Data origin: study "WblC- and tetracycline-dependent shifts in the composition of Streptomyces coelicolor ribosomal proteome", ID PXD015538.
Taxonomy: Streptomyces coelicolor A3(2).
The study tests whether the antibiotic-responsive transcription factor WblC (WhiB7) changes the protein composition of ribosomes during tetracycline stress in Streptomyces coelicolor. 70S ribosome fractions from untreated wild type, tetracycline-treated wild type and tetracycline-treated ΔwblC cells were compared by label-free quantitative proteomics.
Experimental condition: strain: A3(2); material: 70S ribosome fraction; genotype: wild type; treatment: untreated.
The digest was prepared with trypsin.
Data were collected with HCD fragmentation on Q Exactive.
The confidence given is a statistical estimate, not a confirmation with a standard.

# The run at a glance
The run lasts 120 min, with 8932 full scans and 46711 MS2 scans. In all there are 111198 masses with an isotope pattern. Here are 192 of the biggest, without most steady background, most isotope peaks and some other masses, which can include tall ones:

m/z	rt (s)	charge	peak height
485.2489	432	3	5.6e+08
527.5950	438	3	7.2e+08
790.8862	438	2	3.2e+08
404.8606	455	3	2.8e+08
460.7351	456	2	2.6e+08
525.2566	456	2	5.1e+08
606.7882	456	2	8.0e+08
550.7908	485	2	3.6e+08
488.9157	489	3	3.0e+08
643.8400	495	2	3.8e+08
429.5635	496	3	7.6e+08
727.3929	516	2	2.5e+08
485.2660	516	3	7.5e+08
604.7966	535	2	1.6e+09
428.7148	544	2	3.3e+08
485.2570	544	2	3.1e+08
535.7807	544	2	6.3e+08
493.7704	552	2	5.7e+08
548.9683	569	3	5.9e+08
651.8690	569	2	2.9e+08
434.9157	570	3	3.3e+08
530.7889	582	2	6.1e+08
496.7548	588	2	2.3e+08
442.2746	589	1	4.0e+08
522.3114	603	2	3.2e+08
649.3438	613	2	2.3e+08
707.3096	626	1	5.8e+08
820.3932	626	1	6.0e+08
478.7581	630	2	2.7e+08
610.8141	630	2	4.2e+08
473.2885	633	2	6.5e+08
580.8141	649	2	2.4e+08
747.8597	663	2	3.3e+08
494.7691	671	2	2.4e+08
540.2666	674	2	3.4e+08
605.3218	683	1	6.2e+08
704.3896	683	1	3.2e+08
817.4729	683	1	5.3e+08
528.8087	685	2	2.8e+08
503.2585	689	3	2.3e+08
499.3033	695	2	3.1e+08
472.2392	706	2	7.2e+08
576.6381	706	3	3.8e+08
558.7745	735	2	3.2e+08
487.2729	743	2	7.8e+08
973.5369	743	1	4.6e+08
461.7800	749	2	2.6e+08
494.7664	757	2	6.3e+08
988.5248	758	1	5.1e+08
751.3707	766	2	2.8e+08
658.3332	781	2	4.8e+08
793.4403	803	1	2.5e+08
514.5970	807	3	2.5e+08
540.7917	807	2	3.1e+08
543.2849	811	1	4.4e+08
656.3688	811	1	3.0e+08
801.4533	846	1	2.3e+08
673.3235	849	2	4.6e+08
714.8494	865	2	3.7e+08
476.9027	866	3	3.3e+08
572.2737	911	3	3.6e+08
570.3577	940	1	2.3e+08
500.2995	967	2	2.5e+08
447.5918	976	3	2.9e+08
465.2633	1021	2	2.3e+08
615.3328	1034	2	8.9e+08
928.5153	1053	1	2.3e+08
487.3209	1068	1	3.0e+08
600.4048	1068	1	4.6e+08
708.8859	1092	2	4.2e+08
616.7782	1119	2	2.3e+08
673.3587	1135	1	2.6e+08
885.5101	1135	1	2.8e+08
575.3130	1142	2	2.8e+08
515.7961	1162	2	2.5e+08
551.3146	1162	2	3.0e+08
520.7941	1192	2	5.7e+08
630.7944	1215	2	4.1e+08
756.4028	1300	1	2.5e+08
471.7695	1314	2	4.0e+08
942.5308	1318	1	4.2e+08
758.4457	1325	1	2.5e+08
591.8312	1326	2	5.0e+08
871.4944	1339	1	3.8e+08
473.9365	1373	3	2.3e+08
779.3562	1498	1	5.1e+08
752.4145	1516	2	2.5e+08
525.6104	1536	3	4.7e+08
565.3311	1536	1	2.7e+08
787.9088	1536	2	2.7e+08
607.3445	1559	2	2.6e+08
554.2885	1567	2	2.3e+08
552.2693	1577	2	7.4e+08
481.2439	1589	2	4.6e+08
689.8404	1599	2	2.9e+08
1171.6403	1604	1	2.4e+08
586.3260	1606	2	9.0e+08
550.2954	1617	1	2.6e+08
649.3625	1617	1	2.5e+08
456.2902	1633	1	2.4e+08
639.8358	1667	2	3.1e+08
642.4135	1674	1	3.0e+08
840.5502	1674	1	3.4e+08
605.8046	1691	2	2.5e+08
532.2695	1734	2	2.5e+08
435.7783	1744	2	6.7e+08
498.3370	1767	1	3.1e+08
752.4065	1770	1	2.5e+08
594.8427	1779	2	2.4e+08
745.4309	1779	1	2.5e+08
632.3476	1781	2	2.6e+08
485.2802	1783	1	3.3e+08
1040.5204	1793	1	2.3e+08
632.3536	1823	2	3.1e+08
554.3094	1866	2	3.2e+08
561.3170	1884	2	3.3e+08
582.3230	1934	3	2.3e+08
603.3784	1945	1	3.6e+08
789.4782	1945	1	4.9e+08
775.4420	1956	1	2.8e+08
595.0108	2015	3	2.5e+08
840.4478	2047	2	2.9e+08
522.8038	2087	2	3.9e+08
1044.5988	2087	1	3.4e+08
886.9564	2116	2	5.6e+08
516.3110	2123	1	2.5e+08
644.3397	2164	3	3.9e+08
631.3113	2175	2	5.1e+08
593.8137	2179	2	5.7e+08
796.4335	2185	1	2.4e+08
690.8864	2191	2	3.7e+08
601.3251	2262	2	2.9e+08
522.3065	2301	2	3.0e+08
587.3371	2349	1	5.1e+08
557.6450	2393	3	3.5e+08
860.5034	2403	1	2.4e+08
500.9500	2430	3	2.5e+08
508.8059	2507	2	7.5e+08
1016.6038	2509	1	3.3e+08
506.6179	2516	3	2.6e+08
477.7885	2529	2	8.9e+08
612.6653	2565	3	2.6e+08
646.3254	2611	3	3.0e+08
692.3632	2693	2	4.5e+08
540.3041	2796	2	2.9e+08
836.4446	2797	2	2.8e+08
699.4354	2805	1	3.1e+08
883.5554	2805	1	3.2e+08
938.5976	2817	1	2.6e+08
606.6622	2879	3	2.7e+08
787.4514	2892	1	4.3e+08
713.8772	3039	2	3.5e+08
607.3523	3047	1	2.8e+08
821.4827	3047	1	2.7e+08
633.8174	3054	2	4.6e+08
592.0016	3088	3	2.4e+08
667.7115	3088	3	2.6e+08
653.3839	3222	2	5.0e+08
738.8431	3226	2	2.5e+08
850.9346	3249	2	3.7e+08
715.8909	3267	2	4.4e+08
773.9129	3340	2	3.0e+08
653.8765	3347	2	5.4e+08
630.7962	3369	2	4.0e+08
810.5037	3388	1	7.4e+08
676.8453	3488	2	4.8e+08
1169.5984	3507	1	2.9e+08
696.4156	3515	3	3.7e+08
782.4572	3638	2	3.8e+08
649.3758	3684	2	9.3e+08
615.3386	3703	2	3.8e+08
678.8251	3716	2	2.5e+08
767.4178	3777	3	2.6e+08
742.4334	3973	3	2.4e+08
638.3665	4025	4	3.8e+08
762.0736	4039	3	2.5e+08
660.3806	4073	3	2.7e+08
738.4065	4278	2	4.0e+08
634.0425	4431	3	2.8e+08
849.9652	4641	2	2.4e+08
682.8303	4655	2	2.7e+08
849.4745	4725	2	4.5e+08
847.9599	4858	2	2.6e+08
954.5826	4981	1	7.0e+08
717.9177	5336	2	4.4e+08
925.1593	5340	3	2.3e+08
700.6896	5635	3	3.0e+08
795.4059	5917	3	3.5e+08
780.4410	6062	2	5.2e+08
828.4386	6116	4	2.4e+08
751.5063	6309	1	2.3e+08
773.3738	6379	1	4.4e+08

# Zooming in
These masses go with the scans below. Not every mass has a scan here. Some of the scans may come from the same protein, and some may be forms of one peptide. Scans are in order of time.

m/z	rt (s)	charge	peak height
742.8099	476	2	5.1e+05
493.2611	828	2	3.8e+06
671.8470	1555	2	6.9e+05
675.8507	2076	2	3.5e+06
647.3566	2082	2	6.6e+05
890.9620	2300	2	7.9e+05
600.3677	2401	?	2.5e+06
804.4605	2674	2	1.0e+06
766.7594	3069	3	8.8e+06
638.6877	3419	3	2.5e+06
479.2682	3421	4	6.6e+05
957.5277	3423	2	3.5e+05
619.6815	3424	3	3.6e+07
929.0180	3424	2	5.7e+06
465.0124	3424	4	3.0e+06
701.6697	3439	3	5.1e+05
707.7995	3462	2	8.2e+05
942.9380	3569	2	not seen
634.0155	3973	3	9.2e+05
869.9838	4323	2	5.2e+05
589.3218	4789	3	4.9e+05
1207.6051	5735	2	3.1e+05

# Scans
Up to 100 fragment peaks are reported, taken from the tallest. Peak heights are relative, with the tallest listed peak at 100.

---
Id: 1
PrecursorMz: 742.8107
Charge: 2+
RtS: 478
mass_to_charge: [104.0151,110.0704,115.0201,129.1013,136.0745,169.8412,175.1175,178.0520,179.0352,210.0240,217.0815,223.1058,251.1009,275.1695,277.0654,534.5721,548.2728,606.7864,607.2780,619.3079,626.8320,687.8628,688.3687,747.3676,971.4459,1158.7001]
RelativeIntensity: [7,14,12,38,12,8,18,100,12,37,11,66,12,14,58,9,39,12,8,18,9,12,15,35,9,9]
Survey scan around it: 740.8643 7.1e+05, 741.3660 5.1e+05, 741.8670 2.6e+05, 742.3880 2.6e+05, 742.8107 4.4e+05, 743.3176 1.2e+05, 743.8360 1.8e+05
Proposed peptides:
#1 SYEDDQGAAGSAASR	0.90
Protein: Secreted protein (SCO7657, Q9F3N0)
Explained peaks: imm(Y) = 136.0745, y1 = 175.1175, a2 = 223.1058, b2 = 251.1009, y6 = 548.2728, y7 = 619.3079, y9 = 747.3676

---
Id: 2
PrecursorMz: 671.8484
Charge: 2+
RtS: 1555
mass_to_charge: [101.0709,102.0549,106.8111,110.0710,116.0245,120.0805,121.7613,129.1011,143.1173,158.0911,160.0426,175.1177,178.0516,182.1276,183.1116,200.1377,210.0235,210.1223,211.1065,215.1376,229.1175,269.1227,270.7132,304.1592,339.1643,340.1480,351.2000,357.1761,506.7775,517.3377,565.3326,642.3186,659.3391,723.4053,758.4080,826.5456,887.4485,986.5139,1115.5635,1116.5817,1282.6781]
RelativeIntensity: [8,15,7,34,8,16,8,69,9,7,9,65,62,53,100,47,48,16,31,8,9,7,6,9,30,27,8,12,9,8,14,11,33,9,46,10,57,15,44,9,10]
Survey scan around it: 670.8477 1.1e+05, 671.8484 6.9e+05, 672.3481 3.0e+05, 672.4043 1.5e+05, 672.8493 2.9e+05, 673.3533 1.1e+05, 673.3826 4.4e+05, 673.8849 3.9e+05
Proposed peptides:
#1 QVEVEVQQVER	0.99
Protein: Transmembrane protein (SCO6157, Q9ZBT1)
Explained peaks: a1 = 101.0709, imm(E) = 102.0549, y1-NH3 = 158.0911, y1 = 175.1177, a2 = 200.1377, b2-H2O = 210.1223, b2-NH3 = 211.1065, internal VE = 229.1175, y2 = 304.1592, b3-H2O = 339.1643, b3-NH3 = 340.1480, b3 = 357.1761, y5-NH3 = 642.3186, y5 = 659.3391, y6 = 758.4080, y7 = 887.4485, y8 = 986.5139, y9 = 1115.5635

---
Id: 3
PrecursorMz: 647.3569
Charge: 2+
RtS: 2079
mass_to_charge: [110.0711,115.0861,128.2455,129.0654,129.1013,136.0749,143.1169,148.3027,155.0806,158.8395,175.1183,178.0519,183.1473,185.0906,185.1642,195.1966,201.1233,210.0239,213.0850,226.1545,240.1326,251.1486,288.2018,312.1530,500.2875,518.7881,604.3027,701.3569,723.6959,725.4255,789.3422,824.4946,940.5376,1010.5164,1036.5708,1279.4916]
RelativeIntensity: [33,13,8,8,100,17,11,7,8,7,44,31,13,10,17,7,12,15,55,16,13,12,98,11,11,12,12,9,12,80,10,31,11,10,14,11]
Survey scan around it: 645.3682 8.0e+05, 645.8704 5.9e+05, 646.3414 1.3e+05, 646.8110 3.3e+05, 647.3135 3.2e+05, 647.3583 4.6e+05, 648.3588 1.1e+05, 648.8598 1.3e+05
Proposed peptides:
#1 ASVPDVPKPDLR	0.99
Protein: Secreted protein (SCO7657, Q9F3N0)
Explained peaks: y1 = 175.1183, b3-H2O = 240.1326, y2 = 288.2018, internal VPD = 312.1530, y9^2 = 518.7881, y6 = 725.4255, y7 = 824.4946, y9 = 1036.5708

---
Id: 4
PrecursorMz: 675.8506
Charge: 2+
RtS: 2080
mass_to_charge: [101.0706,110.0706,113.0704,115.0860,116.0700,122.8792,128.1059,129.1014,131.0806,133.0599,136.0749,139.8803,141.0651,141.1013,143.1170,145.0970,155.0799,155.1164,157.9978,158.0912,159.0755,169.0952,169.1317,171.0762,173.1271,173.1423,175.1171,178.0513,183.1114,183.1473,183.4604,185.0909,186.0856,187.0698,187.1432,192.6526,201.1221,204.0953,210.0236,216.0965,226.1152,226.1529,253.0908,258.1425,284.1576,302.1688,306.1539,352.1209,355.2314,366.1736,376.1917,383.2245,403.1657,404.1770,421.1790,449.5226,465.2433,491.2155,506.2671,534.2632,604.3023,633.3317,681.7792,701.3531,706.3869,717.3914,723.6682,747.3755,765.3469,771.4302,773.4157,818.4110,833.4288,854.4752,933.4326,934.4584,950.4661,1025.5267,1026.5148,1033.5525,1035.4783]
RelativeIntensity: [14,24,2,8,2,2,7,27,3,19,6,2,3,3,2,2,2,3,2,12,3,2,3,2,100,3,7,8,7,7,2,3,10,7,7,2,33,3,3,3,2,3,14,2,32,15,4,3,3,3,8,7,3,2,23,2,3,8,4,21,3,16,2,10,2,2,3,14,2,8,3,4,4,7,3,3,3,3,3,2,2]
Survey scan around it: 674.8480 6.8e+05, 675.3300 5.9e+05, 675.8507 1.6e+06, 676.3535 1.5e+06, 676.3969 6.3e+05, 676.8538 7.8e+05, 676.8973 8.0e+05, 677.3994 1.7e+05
Proposed peptides:
#1 TVTVPAHDLVNAN	0.99
Protein: Secreted protein (SCO7657, Q9F3N0)
Explained peaks: imm(H) = 110.0706, y1 = 133.0599, internal PA-CO = 141.1013, internal PA = 169.0952, a2 = 173.1271, b2-H2O = 183.1114, y2-H2O = 186.0856, y2-NH3 = 187.0698, b2 = 201.1221, y2 = 204.0953, internal HD = 253.0908, b3-H2O = 284.1576, b3 = 302.1688, internal PAH = 306.1539, internal HDL = 366.1736, b4-H2O = 383.2245, internal PAHD = 421.1790, internal HDLV = 465.2433, internal PAHDL = 534.2632, internal PAHDLV = 633.3317, b7 = 706.3869, y7-NH3 = 765.3469, y9-NH3 = 933.4326, y9 = 950.4661, b10 = 1033.5525

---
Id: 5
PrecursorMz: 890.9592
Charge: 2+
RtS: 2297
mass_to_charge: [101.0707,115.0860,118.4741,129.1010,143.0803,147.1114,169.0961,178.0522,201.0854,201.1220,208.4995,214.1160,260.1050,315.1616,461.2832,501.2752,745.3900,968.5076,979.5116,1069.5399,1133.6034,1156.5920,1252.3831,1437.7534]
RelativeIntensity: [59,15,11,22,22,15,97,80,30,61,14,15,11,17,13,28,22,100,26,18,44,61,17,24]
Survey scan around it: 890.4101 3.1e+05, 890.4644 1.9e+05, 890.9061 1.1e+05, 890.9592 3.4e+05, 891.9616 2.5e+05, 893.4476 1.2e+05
Proposed peptides:
#1 AAAEPAISTPEQLPAASR selected as M+1	0.90
Protein: Transmembrane protein (SCO6157, Q9ZBT1)
Explained peaks: imm(Q) = 101.0707, a2 = 115.0860, b2 = 143.0803, b3 = 214.1160, y5 = 501.2752, y9 = 968.5076, y10 = 1069.5399, y11 = 1156.5920, y14 = 1437.7534

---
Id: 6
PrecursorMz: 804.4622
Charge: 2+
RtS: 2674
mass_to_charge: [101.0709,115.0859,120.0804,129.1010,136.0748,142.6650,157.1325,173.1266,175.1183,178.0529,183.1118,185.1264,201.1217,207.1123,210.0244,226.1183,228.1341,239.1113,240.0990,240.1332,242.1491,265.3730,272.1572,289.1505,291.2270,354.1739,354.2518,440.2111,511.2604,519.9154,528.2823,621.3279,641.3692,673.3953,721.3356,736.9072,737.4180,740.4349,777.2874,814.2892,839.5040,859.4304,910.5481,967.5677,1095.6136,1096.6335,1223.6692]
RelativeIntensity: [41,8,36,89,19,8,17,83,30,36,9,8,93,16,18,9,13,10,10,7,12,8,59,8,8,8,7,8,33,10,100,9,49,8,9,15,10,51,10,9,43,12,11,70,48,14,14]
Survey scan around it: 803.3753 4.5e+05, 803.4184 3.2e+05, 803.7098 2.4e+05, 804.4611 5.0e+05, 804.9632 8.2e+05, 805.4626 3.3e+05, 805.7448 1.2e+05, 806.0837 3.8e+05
Proposed peptides:
#1 TVALQQGAVVLPQQR	0.99
Protein: Integral membrane protein (SCO7001, Q9KZF2)
Explained peaks: imm(Q) = 101.0709, internal AL-CO = 157.1325, a2 = 173.1266, y1 = 175.1183, b2-H2O = 183.1118, internal AL = 185.1264, b2 = 201.1217, internal PQ = 226.1183, internal GAV = 228.1341, internal LQ = 242.1491, b3 = 272.1572, internal PQQ = 354.1739, y4-NH3 = 511.2604, y4 = 528.2823, b6 = 641.3692, y6 = 740.4349, y7 = 839.5040, y8 = 910.5481, b10 = 967.5677, y10 = 1095.6136, y11 = 1223.6692

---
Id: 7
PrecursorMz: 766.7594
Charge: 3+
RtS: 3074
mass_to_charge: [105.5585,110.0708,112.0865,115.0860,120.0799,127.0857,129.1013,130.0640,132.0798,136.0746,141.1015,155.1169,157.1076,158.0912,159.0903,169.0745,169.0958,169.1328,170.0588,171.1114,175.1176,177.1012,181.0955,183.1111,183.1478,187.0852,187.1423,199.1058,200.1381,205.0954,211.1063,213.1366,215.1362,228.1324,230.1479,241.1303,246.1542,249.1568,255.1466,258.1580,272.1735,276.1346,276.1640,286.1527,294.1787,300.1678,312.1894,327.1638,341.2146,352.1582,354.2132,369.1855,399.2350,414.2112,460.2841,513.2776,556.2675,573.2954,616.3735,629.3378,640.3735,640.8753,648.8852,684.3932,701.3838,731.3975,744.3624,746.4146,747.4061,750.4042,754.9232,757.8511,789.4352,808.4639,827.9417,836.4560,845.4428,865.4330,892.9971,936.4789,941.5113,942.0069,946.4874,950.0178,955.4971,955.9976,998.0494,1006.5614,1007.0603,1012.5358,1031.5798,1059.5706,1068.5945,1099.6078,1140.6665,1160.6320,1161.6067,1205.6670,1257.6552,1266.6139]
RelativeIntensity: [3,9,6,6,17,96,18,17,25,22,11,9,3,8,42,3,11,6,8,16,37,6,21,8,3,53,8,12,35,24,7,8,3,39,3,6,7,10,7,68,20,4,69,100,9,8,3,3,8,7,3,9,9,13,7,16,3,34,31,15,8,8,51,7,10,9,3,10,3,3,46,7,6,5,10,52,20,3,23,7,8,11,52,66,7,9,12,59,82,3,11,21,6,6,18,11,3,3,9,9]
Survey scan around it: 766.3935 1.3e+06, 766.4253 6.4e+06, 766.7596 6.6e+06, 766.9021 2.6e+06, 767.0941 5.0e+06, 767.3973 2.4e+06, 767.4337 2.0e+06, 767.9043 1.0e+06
Proposed peptides:
#1 VWINIYPDRPLTKKPAETR selected as M+1	0.99
Protein: Large ribosomal subunit protein uL16 (rplP, Q9L0D3)
Explained peaks: imm(R-NH3) = 112.0865, imm(Y) = 136.0746, internal PA-CO = 141.1015, y1-H2O = 157.1076, y1-NH3 = 158.0912, imm(W) = 159.0903, internal PA = 169.0958, y1 = 175.1176, internal LT-CO = 187.1423, internal IN-CO = 200.1381, internal LT = 215.1362, internal IN = 228.1324, internal TK = 230.1479, a2 = 258.1580, internal WI-CO = 272.1735, y2 = 276.1640, b2 = 286.1527, internal PLT-H2O = 294.1787, internal WI = 300.1678, internal PLT = 312.1894, internal INI = 341.2146, internal PDR = 369.1855, b3 = 399.2350, internal WIN = 414.2112, b4 = 513.2776, y5-NH3 = 556.2675, y5 = 573.2954, y11-NH3^2 = 640.3735, y11-NH3^2 isotope = 640.8753, y11^2 = 648.8852, y6 = 701.3838, y13-NH3^2 = 746.4146, y13^2 = 754.9232, y14-NH3^2 = 827.9417, y14^2 = 836.4560, y15^2 = 892.9971, y16-NH3^2 = 941.5113, y16-NH3^2 isotope = 942.0069, y16^2 = 950.0178, y17-NH3^2 = 998.0494, y17^2 = 1006.5614, y17^2 isotope = 1007.0603, y18^2 = 1099.6078, y10 = 1140.6665

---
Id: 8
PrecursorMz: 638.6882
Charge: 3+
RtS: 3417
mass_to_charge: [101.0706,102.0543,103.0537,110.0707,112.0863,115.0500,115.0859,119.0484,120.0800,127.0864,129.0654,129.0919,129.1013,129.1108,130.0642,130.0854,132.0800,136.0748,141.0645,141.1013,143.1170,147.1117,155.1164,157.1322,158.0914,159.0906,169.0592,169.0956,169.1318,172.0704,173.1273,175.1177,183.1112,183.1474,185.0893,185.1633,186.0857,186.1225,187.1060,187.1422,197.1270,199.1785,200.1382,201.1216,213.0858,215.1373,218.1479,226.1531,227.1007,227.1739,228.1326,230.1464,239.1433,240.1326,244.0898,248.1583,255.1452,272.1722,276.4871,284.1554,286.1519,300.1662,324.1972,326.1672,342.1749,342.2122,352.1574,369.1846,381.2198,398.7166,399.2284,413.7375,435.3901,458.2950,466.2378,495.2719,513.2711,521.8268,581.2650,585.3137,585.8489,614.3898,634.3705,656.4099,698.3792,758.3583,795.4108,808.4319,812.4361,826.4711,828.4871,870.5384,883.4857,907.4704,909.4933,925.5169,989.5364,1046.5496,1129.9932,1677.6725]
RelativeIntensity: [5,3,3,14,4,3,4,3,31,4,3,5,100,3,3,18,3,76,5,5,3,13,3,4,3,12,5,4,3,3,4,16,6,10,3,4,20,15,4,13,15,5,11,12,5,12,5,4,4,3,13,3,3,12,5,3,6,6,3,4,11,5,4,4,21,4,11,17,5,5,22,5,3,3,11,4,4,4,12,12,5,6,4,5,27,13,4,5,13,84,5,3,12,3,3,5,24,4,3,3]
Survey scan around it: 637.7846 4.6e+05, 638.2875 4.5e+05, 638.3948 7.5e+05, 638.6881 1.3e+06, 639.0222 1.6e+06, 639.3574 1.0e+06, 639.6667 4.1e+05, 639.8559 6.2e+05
Proposed peptides:
#1 [+57.0215]-GGKVWINIYPDRPLTK	0.85
Protein: Large ribosomal subunit protein uL16 (rplP, Q9L0D3)
Explained peaks: imm(R-NH3) = 112.0863, b1 = 115.0500, y1-H2O = 129.1013, imm(R) = 129.1108, y1-NH3 = 130.0854, imm(Y) = 136.0748, y1 = 147.1117, imm(W) = 159.0906, b2 = 172.0704, y2-H2O = 230.1464, y2 = 248.1583, a3 = 272.1722, b5-H2O^2 = 284.1554, b3 = 300.1662, internal PDR = 369.1846, b4-H2O = 381.2198, b4 = 399.2284, y7^2 = 413.7375, y4 = 458.2950, internal PDRP = 466.2378, y8^2 = 495.2719, b5 = 585.3137, y5 = 614.3898, b7-NH3 = 795.4108, b7 = 812.4361, y7 = 826.4711, b8 = 925.5169, y8 = 989.5364

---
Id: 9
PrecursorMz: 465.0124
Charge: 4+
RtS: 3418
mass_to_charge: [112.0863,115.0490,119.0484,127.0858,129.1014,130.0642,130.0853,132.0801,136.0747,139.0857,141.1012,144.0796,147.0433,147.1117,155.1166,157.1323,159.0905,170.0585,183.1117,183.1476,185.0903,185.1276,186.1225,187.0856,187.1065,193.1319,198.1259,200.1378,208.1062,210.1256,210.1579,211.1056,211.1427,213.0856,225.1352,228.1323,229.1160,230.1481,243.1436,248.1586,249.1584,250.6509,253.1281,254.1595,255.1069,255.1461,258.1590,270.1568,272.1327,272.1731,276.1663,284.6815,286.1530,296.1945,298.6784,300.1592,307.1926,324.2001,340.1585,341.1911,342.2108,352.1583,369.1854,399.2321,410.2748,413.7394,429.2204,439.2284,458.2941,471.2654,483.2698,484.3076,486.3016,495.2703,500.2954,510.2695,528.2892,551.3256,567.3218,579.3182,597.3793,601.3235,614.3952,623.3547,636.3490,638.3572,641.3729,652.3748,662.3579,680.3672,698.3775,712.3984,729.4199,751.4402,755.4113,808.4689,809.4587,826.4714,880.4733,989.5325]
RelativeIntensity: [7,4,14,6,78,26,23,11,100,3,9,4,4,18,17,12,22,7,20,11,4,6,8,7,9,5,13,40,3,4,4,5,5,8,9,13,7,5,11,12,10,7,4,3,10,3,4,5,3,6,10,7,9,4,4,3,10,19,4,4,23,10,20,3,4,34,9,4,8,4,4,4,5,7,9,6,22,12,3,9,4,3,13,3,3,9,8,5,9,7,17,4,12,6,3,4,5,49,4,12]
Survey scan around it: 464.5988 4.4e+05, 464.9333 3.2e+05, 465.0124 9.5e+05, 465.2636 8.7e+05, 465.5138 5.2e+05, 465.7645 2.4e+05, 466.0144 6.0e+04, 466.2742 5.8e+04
Relative to scan 8, the neutral mass is about 57.02 Da lighter. The peaks in common include that scan's y1, y2, y4, y5, y7, y7^2, y8 and y8^2. Moved by the same mass: scan 8's b2 to 115.0490, b3 to 243.1436, b4 to 342.2108, b5 to 528.2892, b7 to 755.4113.
Proposed peptides:
#1 GGKVWINIYPDRPLTK	0.99
Protein: Large ribosomal subunit protein uL16 (rplP, Q9L0D3)
Explained peaks: imm(R-NH3) = 112.0863, b2 = 115.0490, y1-H2O = 129.1014, y1-NH3 = 130.0853, imm(Y) = 136.0747, y1 = 147.1117, imm(W) = 159.0905, internal PL-CO = 183.1476, internal PD-CO = 185.0903, internal GK = 186.1225, internal IN-CO = 200.1378, internal PL = 211.1427, internal PD = 213.0856, b3-H2O = 225.1352, internal IN = 228.1323, y2-H2O = 230.1481, b3 = 243.1436, y2 = 248.1586, internal RP = 254.1595, internal VW-CO = 258.1590, internal DR = 272.1327, internal VW = 286.1530, b4-H2O = 324.2001, b4 = 342.2108, internal PDR = 369.1854, y7^2 = 413.7394, y4 = 458.2941, internal GKVW = 471.2654, y8^2 = 495.2703, a5 = 500.2954, b5 = 528.2892, internal PDRPL = 579.3182, y5 = 614.3952, b6 = 641.3729, internal PDRPLT = 680.3672, y6-NH3 = 712.3984, y6 = 729.4199, b7 = 755.4113, y7-H2O = 808.4689, y7 = 826.4714, y8 = 989.5325

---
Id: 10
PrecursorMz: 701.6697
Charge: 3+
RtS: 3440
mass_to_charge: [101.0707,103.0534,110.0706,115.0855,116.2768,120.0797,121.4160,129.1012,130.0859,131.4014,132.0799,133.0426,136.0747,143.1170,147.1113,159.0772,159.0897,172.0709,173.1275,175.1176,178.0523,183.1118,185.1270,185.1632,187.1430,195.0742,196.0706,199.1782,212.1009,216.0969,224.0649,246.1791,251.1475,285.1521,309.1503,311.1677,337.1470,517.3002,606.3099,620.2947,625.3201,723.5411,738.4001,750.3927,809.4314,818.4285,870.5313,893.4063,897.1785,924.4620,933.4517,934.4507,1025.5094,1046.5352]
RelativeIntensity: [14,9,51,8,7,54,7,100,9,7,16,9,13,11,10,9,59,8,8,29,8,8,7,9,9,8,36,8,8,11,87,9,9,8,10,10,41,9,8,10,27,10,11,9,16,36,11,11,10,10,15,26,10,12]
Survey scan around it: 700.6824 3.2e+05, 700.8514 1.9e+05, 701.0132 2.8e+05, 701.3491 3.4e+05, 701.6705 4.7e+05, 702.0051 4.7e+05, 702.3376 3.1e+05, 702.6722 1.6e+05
Proposed peptides:
#1 SGKEAFC[+57.0215]LANTDAIDYTVK	0.99
Protein: Secreted protein (SCO7657, Q9F3N0)
Explained peaks: imm(F) = 120.0797, y1-H2O = 129.1012, y1-NH3 = 130.0859, imm(C(cam)) = 133.0426, imm(Y) = 136.0747, y1 = 147.1113, y2 = 246.1791, b6 = 620.2947, y5 = 625.3201, y6 = 738.4001, y7 = 809.4314, b8 = 893.4063, y8 = 924.4620, y9 = 1025.5094

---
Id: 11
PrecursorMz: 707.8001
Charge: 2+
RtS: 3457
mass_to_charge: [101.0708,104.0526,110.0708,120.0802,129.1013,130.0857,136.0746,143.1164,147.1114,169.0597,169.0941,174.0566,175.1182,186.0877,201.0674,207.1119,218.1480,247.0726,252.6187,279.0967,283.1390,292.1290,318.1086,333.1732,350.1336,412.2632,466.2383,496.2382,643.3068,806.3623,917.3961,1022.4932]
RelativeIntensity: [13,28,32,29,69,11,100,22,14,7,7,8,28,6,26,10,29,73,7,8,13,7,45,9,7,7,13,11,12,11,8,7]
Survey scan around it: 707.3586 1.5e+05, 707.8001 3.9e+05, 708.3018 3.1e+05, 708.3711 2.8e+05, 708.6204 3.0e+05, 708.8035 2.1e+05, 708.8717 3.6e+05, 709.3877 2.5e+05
Proposed peptides:
#1 MDAYQYFYDAK	0.99
Protein: Secreted protein (SCO7657, Q9F3N0)
Explained peaks: imm(Q) = 101.0708, imm(M) = 104.0526, imm(F) = 120.0802, y1-H2O = 129.1013, y1-NH3 = 130.0857, imm(Y) = 136.0746, y1 = 147.1114, y2 = 218.1480, b2 = 247.0726, internal YD = 279.0967, internal YQ = 292.1290, b3 = 318.1086, y3 = 333.1732, internal DAY = 350.1336, y4 = 496.2382, y5 = 643.3068, y6 = 806.3623, y7-NH3 = 917.3961

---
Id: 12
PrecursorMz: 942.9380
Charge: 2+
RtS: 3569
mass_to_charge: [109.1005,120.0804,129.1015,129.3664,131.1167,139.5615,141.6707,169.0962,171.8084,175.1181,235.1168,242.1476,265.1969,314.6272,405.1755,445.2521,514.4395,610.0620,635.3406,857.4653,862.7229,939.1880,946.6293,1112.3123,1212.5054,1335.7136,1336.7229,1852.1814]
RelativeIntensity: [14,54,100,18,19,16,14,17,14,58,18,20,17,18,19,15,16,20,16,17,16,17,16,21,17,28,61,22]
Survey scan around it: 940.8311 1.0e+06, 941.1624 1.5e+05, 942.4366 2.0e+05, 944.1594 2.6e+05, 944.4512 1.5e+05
Proposed peptides: no confident match

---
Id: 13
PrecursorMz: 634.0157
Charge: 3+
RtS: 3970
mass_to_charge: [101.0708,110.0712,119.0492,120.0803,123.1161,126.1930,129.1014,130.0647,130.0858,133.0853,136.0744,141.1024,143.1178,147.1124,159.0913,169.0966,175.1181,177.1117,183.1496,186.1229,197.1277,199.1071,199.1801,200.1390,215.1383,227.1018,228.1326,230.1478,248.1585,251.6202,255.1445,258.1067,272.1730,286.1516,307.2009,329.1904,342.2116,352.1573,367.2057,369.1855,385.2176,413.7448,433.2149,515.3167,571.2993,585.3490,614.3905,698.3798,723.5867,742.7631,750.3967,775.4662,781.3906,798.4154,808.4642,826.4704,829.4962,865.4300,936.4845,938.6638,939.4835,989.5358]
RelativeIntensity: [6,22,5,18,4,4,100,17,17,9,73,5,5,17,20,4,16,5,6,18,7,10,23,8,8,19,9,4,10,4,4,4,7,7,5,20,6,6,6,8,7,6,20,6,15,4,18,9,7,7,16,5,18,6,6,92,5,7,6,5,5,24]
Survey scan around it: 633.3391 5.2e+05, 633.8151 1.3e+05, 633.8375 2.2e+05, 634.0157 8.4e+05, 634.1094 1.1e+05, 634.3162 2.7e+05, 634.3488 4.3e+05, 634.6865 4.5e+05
Against scan 8, this peptide measures about 14.02 Da lighter. Shared peaks include that scan's y1, y2, y5, y7, y7^2 and y8. Shifted by that mass: that scan's b3 to 286.1516, b4 to 385.2176, b5 to 571.2993, b7 to 798.4154.
Proposed peptides:
#1 [+43.0058]-GGKVWINIYPDRPLTK	0.85
Protein: Large ribosomal subunit protein uL16 (rplP, Q9L0D3)
Explained peaks: y1-H2O = 129.1014, y1-NH3 = 130.0858, imm(Y) = 136.0744, y1 = 147.1124, imm(W) = 159.0913, internal GK = 186.1229, internal LT-H2O = 197.1277, internal IN-CO = 200.1390, internal LT = 215.1383, internal IN = 228.1326, y2-H2O = 230.1478, y2 = 248.1585, b3 = 286.1516, b4-H2O = 367.2057, internal PDR = 369.1855, b4 = 385.2176, y7^2 = 413.7448, b5 = 571.2993, y5 = 614.3905, b7-NH3 = 781.3906, b7 = 798.4154, y7-H2O = 808.4642, y7 = 826.4704, y8 = 989.5358

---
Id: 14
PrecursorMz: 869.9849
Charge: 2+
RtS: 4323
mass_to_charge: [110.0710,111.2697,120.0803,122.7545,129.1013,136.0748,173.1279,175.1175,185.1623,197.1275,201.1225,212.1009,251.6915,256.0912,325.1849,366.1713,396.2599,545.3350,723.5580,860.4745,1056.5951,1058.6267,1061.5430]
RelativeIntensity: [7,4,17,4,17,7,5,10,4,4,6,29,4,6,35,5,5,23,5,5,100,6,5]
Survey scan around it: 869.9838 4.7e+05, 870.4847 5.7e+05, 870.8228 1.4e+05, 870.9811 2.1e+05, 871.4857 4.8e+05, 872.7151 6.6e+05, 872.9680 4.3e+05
Proposed peptides:
#1 ASTPNLVPVTVDGVTLR	0.80
Protein: Large ribosomal subunit protein bL32B (rpmF2, Q9RL50), if the peptide is right
Explained peaks: internal VT-CO = 173.1279, y1 = 175.1175, internal VP = 197.1275, internal VT = 201.1225, internal PN = 212.1009, internal PNL = 325.1849, y5 = 545.3350, y8 = 860.4745, y10 = 1056.5951

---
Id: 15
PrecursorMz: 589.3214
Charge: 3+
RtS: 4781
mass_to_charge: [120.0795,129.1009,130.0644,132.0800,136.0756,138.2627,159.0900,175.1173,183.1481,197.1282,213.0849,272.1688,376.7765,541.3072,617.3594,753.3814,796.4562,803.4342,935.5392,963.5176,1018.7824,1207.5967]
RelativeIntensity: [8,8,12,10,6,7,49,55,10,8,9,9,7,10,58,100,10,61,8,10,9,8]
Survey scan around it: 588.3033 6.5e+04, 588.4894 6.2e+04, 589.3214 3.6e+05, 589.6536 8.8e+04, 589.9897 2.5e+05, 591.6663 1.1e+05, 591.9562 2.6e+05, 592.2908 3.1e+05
Proposed peptides:
#1 RPSTVPDPLWTVIER	0.90
Protein: Serine/threonine-protein kinase PkaA (pkaA, P54739)
Explained peaks: imm(W) = 159.0900, y1 = 175.1173, internal VP = 197.1282, internal PD = 213.0849, b5 = 541.3072, y5 = 617.3594, b7 = 753.3814, y6 = 803.4342, b9 = 963.5176

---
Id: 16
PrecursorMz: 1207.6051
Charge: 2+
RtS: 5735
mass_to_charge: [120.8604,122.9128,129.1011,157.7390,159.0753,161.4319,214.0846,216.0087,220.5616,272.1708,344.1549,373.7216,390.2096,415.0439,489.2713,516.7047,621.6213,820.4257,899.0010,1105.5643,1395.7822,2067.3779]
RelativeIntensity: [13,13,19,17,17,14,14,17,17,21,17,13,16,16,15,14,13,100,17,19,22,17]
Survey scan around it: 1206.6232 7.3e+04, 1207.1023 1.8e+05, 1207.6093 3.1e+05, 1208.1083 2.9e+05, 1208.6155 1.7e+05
Proposed peptides: unknown

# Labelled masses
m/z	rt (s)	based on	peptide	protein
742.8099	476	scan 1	SYEDDQGAAGSAASR	Secreted protein (Q9F3N0)
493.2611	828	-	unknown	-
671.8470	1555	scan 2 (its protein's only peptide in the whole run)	QVEVEVQQVER	Transmembrane protein (Q9ZBT1) (rests on one peptide)
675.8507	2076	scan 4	TVTVPAHDLVNAN	Secreted protein (Q9F3N0)
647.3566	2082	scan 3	ASVPDVPKPDLR	Secreted protein (Q9F3N0)
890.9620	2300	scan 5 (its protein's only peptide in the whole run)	AAAEPAISTPEQLPAASR selected as M+1	Transmembrane protein (Q9ZBT1) (rests on one peptide)
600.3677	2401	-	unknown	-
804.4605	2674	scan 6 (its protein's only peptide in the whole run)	TVALQQGAVVLPQQR	Integral membrane protein (Q9KZF2) (rests on one peptide)
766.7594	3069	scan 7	VWINIYPDRPLTKKPAETR selected as M+1	rplP
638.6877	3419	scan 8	[+57.0215]-GGKVWINIYPDRPLTK	rplP
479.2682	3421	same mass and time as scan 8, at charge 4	[+57.0215]-GGKVWINIYPDRPLTK	rplP
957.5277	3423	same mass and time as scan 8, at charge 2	[+57.0215]-GGKVWINIYPDRPLTK	rplP
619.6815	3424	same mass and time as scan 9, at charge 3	GGKVWINIYPDRPLTK	rplP
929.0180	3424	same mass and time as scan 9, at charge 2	GGKVWINIYPDRPLTK	rplP
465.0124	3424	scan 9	GGKVWINIYPDRPLTK	rplP
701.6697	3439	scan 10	SGKEAFC[+57.0215]LANTDAIDYTVK	Secreted protein (Q9F3N0)
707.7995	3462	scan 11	MDAYQYFYDAK	Secreted protein (Q9F3N0)
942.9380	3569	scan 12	unknown	-
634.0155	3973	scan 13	[+43.0058]-GGKVWINIYPDRPLTK	rplP
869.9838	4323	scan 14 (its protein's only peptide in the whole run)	ASTPNLVPVTVDGVTLR (uncertain)	rpmF2, if the peptide is right (rests on one peptide)
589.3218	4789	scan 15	RPSTVPDPLWTVIER	pkaA
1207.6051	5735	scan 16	unknown	-

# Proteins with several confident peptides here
- Scans 1, 3, 4, 10 and 11: 5 peptides of Secreted protein (SCO7657, Q9F3N0). These scans cover residues 235-249, 351-362, 411-421, 465-483 and 573-585 of its 585 residues.
- Scans 2 and 5: 2 peptides of Transmembrane protein (SCO6157, Q9ZBT1). These scans cover residues 274-284 and 289-306 of its 354 residues.
- Scans 7, 8, 9 and 13: 2 peptides of Large ribosomal subunit protein uL16 (rplP, Q9L0D3). These scans cover residues 61-82 of its 139 residues.